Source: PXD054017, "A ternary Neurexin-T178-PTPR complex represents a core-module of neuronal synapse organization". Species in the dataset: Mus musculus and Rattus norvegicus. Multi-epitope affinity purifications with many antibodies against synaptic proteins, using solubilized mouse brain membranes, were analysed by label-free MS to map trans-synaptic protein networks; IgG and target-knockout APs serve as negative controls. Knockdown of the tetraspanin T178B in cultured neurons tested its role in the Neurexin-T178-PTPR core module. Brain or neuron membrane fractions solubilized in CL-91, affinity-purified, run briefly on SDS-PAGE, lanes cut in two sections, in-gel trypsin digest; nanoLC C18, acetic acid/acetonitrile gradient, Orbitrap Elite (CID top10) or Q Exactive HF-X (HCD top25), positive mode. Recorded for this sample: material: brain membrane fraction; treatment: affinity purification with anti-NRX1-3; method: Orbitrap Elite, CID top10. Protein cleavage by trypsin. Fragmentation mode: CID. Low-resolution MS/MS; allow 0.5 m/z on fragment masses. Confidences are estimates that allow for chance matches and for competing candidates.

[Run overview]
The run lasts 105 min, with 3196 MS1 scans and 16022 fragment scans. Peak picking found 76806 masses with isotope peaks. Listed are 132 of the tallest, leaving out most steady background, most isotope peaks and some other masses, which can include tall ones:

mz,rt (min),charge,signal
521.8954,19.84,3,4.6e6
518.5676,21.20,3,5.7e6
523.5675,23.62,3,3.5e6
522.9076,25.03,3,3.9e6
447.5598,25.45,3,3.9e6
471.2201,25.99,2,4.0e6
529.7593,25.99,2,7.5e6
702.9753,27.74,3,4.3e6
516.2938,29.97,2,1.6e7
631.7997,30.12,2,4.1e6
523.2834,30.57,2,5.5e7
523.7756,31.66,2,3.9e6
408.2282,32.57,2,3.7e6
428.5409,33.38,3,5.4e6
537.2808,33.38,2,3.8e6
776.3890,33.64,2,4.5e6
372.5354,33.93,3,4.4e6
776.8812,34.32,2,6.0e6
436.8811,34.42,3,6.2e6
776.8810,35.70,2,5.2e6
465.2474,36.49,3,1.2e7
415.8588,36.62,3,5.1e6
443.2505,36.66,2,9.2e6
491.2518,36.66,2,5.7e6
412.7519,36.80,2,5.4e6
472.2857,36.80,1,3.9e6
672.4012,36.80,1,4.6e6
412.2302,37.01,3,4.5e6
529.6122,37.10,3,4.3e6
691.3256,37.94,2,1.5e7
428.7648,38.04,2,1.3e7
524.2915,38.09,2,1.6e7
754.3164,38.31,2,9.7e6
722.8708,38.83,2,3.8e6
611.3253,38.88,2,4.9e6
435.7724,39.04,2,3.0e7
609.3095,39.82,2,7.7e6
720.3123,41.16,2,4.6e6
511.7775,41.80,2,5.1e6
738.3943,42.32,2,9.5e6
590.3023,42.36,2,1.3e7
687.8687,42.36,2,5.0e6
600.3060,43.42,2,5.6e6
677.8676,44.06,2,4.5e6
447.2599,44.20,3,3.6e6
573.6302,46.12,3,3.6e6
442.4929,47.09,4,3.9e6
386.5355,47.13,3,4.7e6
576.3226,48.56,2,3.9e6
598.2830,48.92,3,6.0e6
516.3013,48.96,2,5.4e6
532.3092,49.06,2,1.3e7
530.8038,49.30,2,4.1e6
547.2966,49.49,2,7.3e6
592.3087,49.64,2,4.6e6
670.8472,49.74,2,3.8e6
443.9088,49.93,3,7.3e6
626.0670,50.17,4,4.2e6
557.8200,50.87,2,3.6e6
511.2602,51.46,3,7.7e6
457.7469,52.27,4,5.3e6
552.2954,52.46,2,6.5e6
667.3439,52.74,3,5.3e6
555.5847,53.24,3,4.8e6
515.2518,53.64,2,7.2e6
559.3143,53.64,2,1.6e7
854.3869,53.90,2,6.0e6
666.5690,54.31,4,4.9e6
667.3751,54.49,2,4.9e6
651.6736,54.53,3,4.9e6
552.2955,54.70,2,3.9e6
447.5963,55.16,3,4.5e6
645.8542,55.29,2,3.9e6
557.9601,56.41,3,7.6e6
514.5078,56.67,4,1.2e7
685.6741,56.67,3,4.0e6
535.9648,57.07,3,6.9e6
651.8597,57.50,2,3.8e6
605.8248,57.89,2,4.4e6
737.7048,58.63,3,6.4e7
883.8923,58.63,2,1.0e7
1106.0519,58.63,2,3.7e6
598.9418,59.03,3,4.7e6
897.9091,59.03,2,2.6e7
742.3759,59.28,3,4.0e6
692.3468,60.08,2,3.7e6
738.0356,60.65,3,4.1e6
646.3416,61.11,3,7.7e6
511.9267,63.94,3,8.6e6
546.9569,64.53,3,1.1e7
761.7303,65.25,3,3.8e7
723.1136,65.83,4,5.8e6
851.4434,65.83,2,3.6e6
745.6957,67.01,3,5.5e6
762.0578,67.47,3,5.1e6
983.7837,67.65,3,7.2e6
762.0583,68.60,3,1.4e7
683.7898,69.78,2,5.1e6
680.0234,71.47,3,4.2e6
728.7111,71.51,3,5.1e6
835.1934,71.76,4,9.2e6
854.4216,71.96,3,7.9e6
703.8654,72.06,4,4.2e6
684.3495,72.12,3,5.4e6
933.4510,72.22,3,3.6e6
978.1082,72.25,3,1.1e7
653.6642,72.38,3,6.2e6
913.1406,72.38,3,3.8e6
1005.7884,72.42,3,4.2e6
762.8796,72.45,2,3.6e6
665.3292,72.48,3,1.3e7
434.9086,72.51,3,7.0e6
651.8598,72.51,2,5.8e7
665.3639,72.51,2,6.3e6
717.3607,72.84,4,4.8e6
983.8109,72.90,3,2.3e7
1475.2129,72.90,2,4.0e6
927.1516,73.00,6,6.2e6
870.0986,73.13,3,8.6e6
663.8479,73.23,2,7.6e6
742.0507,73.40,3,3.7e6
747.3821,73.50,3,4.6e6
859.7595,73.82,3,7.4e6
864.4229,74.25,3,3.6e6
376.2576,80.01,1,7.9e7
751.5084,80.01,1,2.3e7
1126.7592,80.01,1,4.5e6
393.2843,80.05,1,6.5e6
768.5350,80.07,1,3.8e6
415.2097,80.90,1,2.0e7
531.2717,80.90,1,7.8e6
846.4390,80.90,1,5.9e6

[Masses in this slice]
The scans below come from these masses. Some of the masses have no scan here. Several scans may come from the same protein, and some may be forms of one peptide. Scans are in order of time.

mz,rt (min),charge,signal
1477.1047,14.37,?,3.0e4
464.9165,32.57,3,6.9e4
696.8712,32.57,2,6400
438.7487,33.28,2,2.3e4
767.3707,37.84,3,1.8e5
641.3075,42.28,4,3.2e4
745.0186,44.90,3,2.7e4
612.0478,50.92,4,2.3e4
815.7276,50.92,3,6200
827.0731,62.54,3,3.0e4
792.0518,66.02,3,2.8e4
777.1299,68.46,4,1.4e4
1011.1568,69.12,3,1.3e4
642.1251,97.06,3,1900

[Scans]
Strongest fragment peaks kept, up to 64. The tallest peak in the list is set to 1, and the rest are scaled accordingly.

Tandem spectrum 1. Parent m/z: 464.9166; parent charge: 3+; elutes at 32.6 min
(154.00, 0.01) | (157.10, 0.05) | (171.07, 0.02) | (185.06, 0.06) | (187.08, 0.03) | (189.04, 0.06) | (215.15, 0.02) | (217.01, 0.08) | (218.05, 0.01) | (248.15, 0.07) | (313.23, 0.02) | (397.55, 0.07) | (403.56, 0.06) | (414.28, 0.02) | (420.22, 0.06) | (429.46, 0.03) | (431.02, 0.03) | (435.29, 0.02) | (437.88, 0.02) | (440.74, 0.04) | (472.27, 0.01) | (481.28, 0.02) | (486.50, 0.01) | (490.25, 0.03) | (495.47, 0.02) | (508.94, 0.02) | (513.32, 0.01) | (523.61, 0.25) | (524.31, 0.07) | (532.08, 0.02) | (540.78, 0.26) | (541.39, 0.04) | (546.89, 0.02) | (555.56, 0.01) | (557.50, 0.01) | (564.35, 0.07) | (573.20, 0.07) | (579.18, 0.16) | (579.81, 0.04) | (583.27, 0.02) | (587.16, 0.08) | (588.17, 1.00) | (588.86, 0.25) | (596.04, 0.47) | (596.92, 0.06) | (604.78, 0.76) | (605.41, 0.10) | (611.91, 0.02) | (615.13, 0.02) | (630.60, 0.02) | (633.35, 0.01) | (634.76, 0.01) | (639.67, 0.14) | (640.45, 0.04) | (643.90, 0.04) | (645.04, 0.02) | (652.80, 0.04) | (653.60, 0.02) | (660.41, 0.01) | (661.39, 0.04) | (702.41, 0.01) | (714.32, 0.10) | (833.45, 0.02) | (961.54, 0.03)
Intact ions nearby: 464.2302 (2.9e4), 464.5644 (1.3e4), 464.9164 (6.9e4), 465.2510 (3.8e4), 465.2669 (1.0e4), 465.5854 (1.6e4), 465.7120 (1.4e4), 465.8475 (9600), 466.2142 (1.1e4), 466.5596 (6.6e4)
Top candidate: ALQTVIEM[Oxidation]KDTK
Est. probability: 99%
Labelled peaks: {"248.15": "y2", "440.74": "y7++", "490.25": "y8++", "540.78": "y9++", "604.78": "y10++", "661.39": "y11++", "185.06": "b2", "961.54": "y8-H2O", "596.04": "y10-H2O++"}

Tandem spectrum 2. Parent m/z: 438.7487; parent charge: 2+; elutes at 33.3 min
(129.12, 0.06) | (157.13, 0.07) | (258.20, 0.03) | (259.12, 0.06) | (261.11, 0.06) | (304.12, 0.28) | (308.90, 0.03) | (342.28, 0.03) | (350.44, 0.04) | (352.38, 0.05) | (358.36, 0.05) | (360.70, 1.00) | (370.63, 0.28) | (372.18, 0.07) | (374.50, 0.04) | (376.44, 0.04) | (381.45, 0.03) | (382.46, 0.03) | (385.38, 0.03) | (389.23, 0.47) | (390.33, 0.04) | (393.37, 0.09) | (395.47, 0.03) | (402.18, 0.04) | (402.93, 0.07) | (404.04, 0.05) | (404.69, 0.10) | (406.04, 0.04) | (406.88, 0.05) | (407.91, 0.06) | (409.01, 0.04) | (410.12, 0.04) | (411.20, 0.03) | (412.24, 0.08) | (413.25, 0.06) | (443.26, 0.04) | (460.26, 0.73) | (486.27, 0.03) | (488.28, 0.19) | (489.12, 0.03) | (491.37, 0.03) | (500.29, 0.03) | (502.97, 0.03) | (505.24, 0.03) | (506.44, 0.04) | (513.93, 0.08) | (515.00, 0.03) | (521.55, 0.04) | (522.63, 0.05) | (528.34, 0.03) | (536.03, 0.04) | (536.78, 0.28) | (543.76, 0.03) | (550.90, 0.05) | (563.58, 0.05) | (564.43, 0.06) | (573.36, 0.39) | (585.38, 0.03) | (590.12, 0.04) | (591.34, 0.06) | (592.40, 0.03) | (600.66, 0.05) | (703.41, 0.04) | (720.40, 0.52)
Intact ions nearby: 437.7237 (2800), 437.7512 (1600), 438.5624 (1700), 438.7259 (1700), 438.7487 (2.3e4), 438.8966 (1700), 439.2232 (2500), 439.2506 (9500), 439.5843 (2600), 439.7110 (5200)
Top candidate: GVFLANQK
Est. probability: 90%
Labelled peaks: {"389.23": "y3", "460.26": "y4", "573.36": "y5", "720.40": "y6", "360.70": "y6++", "157.13": "b2", "304.12": "b3", "488.28": "b5", "258.20": "y2-NH3", "372.18": "y3-NH3", "443.26": "y4-NH3", "703.41": "y6-NH3", "585.38": "b6-NH3", "390.33": "y3 M+1", "489.12": "b5 M+1"}

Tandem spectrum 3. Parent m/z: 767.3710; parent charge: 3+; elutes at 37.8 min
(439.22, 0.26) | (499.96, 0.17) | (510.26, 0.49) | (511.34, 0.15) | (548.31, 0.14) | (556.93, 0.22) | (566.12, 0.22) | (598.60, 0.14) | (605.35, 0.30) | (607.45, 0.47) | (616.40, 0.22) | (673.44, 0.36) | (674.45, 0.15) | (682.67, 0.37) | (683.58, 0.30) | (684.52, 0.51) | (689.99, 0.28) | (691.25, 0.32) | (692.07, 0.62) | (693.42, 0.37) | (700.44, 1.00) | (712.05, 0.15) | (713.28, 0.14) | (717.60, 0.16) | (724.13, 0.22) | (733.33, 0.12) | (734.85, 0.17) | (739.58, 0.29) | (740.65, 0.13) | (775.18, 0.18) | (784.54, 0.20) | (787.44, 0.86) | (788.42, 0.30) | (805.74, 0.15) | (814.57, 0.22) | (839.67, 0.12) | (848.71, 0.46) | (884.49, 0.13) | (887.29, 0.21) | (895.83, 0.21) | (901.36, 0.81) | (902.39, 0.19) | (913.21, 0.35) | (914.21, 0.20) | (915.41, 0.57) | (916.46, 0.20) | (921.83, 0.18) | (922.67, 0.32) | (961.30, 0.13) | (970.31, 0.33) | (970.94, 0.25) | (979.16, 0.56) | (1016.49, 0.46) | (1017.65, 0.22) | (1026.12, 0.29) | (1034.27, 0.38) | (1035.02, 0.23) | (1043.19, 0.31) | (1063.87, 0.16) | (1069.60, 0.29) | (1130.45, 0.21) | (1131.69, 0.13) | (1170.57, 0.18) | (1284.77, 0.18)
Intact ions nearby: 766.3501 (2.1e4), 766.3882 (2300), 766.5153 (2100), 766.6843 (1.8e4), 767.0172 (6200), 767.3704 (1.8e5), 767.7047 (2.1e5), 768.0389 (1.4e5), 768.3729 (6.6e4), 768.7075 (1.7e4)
Top candidate: NTQNFKPAPATNTQNYATYR
Est. probability: 99%
Labelled peaks: {"439.22": "y3", "510.26": "y4", "673.44": "y5", "787.44": "y6", "915.41": "y7", "1016.49": "y8", "1130.45": "y9", "616.40": "y10++", "700.44": "y12++", "784.54": "y14++", "848.71": "y15++", "979.16": "y17++", "1043.19": "y18++", "605.35": "b5", "733.33": "b6", "901.36": "b8", "499.96": "b9++", "1069.60": "b10", "1170.57": "b11", "693.42": "b13++", "814.57": "b15++", "895.83": "b16++", "1063.87": "b19++", "884.49": "b8-NH3", "684.52": "b13-H2O++", "566.12": "y15+++ or y9++", "511.34": "y4 M+1", "674.45": "y5 M+1", "788.42": "y6 M+1", "902.39": "b8 M+1", "916.46": "y7 M+1", "1017.65": "y8 M+1"}

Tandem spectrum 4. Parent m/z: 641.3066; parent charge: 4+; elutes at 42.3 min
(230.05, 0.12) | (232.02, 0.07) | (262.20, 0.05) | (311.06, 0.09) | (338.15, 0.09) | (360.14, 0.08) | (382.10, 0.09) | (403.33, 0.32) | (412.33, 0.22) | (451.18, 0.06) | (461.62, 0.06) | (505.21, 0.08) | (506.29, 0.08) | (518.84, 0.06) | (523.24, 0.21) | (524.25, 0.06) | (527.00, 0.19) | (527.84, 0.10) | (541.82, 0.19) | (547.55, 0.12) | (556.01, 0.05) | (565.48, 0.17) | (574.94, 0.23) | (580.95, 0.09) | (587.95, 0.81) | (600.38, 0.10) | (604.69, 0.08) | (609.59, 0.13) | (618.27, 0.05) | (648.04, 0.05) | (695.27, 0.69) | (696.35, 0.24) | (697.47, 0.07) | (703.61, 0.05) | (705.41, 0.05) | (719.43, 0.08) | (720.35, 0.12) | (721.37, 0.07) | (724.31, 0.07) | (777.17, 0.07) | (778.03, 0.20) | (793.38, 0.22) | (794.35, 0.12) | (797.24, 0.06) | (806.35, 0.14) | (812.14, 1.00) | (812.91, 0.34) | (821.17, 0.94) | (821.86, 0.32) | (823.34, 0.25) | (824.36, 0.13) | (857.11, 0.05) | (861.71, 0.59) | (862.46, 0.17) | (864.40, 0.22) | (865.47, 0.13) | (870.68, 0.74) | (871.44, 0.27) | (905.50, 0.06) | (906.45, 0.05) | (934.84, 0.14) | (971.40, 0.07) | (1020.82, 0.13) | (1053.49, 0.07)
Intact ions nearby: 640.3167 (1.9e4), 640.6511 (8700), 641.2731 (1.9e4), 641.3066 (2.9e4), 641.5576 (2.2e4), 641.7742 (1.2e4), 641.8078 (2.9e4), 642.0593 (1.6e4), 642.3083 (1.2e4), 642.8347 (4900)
Top candidate: STQTVAVHHPQYGFSVQGDYQGR
Est. probability: 90%
Labelled peaks: {"232.02": "y2", "360.14": "y3", "523.24": "y4", "262.20": "y4++", "695.27": "y6", "823.34": "y7", "412.33": "y7++", "461.62": "y8++", "821.17": "b15++", "870.68": "b16++", "934.84": "b17++", "1020.82": "b19++", "812.14": "b15-H2O++", "505.21": "y4-H2O or y9++", "806.35": "b8-H2O or y7-NH3", "524.25": "y4 M+1", "696.35": "y6 M+1"}

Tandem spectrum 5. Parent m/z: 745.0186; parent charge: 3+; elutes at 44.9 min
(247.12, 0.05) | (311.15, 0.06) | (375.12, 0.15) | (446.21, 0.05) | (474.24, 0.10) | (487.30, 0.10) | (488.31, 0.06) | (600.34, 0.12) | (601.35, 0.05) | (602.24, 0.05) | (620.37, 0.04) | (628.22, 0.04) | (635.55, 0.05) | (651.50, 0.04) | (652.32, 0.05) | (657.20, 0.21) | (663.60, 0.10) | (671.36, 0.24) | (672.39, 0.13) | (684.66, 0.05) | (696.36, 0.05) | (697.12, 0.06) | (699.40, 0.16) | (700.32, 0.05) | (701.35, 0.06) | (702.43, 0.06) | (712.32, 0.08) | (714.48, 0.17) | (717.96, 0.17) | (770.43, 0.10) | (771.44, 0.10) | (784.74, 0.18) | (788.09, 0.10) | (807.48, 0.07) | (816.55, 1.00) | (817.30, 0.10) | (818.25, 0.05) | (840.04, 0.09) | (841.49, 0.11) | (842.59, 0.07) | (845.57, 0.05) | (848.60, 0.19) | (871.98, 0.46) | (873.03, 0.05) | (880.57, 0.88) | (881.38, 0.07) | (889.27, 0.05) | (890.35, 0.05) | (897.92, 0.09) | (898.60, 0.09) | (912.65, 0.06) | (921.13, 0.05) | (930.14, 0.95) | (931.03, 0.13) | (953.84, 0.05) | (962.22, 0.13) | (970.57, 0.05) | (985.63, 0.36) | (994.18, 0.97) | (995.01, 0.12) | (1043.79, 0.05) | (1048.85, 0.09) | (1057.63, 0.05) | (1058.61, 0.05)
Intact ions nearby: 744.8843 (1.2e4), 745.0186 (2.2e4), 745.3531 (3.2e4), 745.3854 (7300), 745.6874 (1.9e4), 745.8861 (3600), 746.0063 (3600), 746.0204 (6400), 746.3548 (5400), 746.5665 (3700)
Top candidate: M[Oxidation]VQVQGM[Oxidation]TGNIQFDTYGRR
Est. probability: 99%
Labelled peaks: {"652.32": "y5", "714.48": "y12++", "788.09": "y13++", "816.55": "y14++", "880.57": "y15++", "930.14": "y16++", "994.18": "y17++", "1043.79": "y18++", "247.12": "b2", "375.12": "b3", "474.24": "b4", "890.35": "b8-NH3"}

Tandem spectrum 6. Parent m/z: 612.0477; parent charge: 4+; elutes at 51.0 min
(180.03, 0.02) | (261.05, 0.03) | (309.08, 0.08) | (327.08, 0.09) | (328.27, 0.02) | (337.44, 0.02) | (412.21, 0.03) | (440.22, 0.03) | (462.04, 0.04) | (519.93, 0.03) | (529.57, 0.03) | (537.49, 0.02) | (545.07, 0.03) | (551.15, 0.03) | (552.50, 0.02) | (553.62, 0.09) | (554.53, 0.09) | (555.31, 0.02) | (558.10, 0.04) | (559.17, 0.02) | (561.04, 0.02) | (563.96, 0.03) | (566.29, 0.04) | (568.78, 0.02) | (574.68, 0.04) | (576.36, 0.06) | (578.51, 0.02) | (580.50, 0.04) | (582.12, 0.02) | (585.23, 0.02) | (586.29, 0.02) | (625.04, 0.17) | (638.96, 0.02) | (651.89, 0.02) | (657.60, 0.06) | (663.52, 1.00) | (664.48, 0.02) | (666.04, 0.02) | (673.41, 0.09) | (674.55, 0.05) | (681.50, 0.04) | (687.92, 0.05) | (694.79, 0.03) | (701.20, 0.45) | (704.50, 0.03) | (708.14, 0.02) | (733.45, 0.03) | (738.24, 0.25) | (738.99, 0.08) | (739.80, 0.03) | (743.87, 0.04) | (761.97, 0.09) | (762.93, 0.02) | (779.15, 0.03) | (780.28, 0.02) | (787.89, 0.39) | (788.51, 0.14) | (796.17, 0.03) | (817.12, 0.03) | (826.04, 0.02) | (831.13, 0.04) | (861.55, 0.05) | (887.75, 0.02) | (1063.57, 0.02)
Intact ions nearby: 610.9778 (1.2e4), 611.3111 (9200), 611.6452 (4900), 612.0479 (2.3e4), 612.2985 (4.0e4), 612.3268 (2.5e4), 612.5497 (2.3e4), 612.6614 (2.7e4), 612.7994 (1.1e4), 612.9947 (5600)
Top candidate: ESQIDVLHQDELDSYPDSVKK
Est. probability: 99%
Labelled peaks: {"673.41": "y6", "831.13": "y14++", "625.04": "y16+++", "663.52": "y17+++", "701.20": "y18+++", "704.50": "b12++", "761.97": "b13++", "327.08": "b3-H2O", "440.22": "b4-H2O", "674.55": "y6 M+1"}

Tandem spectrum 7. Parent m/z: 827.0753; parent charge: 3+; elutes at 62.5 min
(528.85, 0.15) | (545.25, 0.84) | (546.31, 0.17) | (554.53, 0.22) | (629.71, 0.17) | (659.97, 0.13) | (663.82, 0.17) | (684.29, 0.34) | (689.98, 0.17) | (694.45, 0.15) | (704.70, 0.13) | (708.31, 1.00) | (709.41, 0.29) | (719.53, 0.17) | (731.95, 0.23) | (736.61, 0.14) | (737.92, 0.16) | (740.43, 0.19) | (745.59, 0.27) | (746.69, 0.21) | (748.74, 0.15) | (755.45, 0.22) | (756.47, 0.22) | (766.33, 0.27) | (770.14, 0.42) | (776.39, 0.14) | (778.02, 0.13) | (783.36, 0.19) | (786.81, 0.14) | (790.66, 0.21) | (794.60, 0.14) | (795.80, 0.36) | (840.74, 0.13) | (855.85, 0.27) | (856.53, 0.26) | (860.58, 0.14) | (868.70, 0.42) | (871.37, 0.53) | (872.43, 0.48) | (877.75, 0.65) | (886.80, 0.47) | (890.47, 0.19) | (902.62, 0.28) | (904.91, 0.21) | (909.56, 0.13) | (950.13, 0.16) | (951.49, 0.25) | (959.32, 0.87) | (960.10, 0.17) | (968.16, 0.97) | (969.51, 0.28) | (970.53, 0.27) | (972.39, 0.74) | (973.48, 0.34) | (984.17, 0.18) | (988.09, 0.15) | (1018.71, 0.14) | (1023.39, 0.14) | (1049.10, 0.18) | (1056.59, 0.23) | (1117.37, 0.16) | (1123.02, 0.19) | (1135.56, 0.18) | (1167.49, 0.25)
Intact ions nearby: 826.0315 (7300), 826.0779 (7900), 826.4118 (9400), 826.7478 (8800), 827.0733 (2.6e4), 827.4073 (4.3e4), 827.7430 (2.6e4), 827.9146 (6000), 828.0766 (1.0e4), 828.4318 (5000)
Top candidate: RLEWVATISSGGSYTYYPDSVK
Est. probability: 99%
Labelled peaks: {"545.25": "y5", "708.31": "y6", "871.37": "y7", "972.39": "y8", "1135.56": "y9", "684.29": "b5", "755.45": "b6", "969.51": "b8", "1056.59": "b9", "528.85": "b9++", "886.80": "b16++", "968.16": "b17++", "951.49": "b8-H2O", "546.31": "y5 M+1", "709.41": "y6 M+1", "973.48": "y8 M+1"}

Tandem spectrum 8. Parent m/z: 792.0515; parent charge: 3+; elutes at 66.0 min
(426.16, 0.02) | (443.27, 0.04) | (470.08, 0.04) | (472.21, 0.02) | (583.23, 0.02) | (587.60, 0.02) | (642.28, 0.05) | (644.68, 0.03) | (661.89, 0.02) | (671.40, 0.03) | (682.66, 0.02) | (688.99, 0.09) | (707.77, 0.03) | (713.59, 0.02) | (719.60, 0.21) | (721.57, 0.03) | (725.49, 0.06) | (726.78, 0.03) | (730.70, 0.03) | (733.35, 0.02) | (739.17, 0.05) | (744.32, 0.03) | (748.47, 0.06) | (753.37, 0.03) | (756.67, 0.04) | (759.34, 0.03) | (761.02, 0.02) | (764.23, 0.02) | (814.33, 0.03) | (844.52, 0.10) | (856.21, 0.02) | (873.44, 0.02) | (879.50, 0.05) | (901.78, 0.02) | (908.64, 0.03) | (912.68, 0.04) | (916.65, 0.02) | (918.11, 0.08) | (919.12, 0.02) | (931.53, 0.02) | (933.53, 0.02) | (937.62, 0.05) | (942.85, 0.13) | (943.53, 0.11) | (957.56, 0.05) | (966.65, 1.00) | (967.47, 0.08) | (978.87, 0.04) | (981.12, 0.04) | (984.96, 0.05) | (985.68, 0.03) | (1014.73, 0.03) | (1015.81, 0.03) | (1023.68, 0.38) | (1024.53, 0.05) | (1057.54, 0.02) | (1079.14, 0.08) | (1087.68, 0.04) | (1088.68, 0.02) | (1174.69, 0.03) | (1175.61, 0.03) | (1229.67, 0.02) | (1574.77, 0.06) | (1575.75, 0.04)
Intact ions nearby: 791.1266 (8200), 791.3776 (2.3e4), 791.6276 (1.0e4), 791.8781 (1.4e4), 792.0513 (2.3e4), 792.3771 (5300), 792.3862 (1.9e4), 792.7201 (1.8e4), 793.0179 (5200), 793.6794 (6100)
Top candidate: VTQNPFIPTFGDDQC[Carbamidomethyl]LLHGSK
Est. probability: 99%
Labelled peaks: {"814.33": "y7", "942.85": "y8", "1057.54": "y9", "1229.67": "y11", "688.99": "y12++", "1574.77": "y14", "844.52": "y15++", "918.11": "y16++", "966.65": "y17++", "1023.68": "y18++", "1087.68": "y19++", "443.27": "b4", "719.60": "y19-H2O+++", "426.16": "b4-NH3", "879.50": "b8-H2O", "1575.75": "y14 M+1"}

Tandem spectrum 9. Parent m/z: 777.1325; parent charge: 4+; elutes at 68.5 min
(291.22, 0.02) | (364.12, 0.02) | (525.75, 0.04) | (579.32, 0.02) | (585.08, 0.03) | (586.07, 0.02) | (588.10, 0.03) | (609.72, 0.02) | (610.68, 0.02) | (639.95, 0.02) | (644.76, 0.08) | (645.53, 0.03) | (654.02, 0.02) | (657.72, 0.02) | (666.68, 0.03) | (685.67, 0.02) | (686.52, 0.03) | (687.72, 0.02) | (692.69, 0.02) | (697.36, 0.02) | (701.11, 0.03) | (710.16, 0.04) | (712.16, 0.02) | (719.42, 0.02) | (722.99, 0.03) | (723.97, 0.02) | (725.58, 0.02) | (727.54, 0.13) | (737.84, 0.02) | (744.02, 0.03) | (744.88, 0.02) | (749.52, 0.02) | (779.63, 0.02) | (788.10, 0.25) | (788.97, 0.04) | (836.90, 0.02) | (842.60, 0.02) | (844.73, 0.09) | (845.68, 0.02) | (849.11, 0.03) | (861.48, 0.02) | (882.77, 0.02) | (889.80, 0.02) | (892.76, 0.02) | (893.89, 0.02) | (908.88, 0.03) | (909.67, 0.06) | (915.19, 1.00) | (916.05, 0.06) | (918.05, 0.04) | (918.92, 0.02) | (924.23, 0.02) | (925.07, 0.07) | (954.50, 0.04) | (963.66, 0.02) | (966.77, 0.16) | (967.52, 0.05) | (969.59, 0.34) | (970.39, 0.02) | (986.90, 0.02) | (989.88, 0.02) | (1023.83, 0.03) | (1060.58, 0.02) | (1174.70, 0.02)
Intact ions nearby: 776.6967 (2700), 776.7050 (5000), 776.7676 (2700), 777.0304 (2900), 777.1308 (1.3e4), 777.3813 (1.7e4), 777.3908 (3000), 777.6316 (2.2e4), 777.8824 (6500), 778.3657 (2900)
Compared with scan 8, the neutral mass is about 731.37 Da heavier. Recurring here: scan 8's y15++, y16++ and y17++. Shifted by that mass: scan 8's b4 to 1174.70 (b10 here).
Top candidate: SLYPDRVTQNPFIPTFGDDQC[Carbamidomethyl]LLHGSK
Est. probability: 99%
Labelled peaks: {"291.22": "y3", "788.10": "y14++", "844.73": "y15++", "918.05": "y16++", "966.77": "y17++", "915.19": "y24+++", "969.59": "y25+++", "364.12": "b3", "1174.70": "b10"}

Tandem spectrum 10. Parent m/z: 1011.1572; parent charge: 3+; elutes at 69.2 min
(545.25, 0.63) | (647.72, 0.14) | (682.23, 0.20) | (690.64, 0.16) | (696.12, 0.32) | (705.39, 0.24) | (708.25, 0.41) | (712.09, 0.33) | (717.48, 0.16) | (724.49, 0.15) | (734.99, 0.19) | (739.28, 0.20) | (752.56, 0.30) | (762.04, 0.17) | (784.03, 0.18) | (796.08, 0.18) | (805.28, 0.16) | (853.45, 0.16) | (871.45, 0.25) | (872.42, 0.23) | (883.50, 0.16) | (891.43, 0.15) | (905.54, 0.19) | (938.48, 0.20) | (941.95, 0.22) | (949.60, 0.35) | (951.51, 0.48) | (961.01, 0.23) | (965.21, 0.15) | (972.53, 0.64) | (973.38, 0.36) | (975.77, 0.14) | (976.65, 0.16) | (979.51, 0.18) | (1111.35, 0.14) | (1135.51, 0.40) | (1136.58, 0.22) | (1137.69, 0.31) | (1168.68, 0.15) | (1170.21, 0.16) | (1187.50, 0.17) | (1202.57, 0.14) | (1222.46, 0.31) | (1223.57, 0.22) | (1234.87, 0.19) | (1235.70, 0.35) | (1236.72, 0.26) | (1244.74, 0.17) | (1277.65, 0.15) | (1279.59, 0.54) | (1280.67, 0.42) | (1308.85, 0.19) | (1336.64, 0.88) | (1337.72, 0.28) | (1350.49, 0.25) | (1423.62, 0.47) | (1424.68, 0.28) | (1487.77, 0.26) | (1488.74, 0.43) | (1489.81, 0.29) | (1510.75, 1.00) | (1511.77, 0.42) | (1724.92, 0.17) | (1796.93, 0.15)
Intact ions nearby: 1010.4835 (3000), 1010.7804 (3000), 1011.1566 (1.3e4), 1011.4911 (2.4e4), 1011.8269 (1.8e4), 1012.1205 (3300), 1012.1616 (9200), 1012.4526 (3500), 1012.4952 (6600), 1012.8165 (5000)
Against scan 7, the neutral mass is about 552.25 Da heavier. Recurring here: that scan's y5, y6, y7, y8 and y9. Moved by the same mass, divided by the ion's charge: that scan's b9++ to 805.28 (b14++ here).
Top candidate: [Gln->pyro-Glu]-QTPDKRLEWVATISSGGSYTYYPDSVK
Est. probability: 99%
Labelled peaks: {"545.25": "y5", "708.25": "y6", "871.45": "y7", "972.53": "y8", "1135.51": "y9", "1222.46": "y10", "1279.59": "y11", "1336.64": "y12", "1423.62": "y13", "712.09": "y13++", "1510.75": "y14", "1724.92": "y16", "951.51": "b8", "1137.69": "b9", "805.28": "b14++", "905.54": "b17++", "1350.49": "b24++", "853.45": "y7-H2O", "752.56": "b13-H2O++", "796.08": "b14-H2O++", "973.38": "y8 M+1", "1136.58": "y9 M+1", "1223.57": "y10 M+1", "1280.67": "y11 M+1", "1337.72": "y12 M+1", "1424.68": "y13 M+1", "1511.77": "y14 M+1"}

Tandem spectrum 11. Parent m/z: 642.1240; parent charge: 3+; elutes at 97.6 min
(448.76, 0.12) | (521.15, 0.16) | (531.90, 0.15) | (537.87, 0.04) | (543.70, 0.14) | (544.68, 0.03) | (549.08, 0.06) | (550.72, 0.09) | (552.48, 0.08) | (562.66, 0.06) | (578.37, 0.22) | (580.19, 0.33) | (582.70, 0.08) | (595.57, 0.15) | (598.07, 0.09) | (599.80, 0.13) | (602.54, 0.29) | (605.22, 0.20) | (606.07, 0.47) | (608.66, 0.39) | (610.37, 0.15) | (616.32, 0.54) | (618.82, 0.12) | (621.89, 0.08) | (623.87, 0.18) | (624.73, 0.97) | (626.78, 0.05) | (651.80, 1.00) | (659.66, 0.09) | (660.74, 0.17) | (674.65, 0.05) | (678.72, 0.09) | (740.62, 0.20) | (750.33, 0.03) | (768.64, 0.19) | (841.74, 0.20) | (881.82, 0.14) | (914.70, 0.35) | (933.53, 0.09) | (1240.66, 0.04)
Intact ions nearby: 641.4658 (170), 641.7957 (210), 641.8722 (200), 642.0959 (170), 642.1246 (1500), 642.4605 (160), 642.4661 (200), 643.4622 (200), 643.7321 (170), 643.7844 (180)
Top candidate: unknown

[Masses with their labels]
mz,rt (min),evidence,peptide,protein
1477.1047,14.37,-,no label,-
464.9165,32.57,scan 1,ALQTVIEM[Oxidation]KDTK,Erc2
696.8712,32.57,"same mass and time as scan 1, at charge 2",ALQTVIEM[Oxidation]KDTK,Erc2
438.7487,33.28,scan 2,GVFLANQK,Sorcs2
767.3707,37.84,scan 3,NTQNFKPAPATNTQNYATYR,Gria3
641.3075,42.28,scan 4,STQTVAVHHPQYGFSVQGDYQGR,Nectin3
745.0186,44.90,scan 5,M[Oxidation]VQVQGM[Oxidation]TGNIQFDTYGRR,Gria3
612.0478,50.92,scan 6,ESQIDVLHQDELDSYPDSVKK,Nectin3
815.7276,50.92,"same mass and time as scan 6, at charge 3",ESQIDVLHQDELDSYPDSVKK,Nectin3
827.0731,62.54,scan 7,RLEWVATISSGGSYTYYPDSVK,Pterin-mimicking anti-idiotope heavy chain variable region (Q920E7)
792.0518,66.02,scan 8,VTQNPFIPTFGDDQC[Carbamidomethyl]LLHGSK,Grin2b
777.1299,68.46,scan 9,SLYPDRVTQNPFIPTFGDDQC[Carbamidomethyl]LLHGSK,Grin2b
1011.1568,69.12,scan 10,[Gln->pyro-Glu]-QTPDKRLEWVATISSGGSYTYYPDSVK,Pterin-mimicking anti-idiotope heavy chain variable region (Q920E7)
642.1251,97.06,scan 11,no label,-

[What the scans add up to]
- Scans 3 and 5: 2 peptides of Glutamate receptor 3 (Gria3, Q9Z2W9). These scans cover residues 354-372 and 856-875 of its 888 residues.
- Scans 4 and 6: 2 peptides of Nectin-3 (Nectin3, Q9JLB9). These scans cover residues 98-120 and 452-472 of its 549 residues.
- Scans 7 and 10: 2 peptides of Pterin-mimicking anti-idiotope heavy chain variable region (Q920E7). These scans cover residues 39-65 of its 119 residues.
- Scans 8 and 9: 2 peptides of Glutamate receptor ionotropic, NMDA 2B (Grin2b, Q01097). These scans cover residues 1374-1400 of its 1482 residues.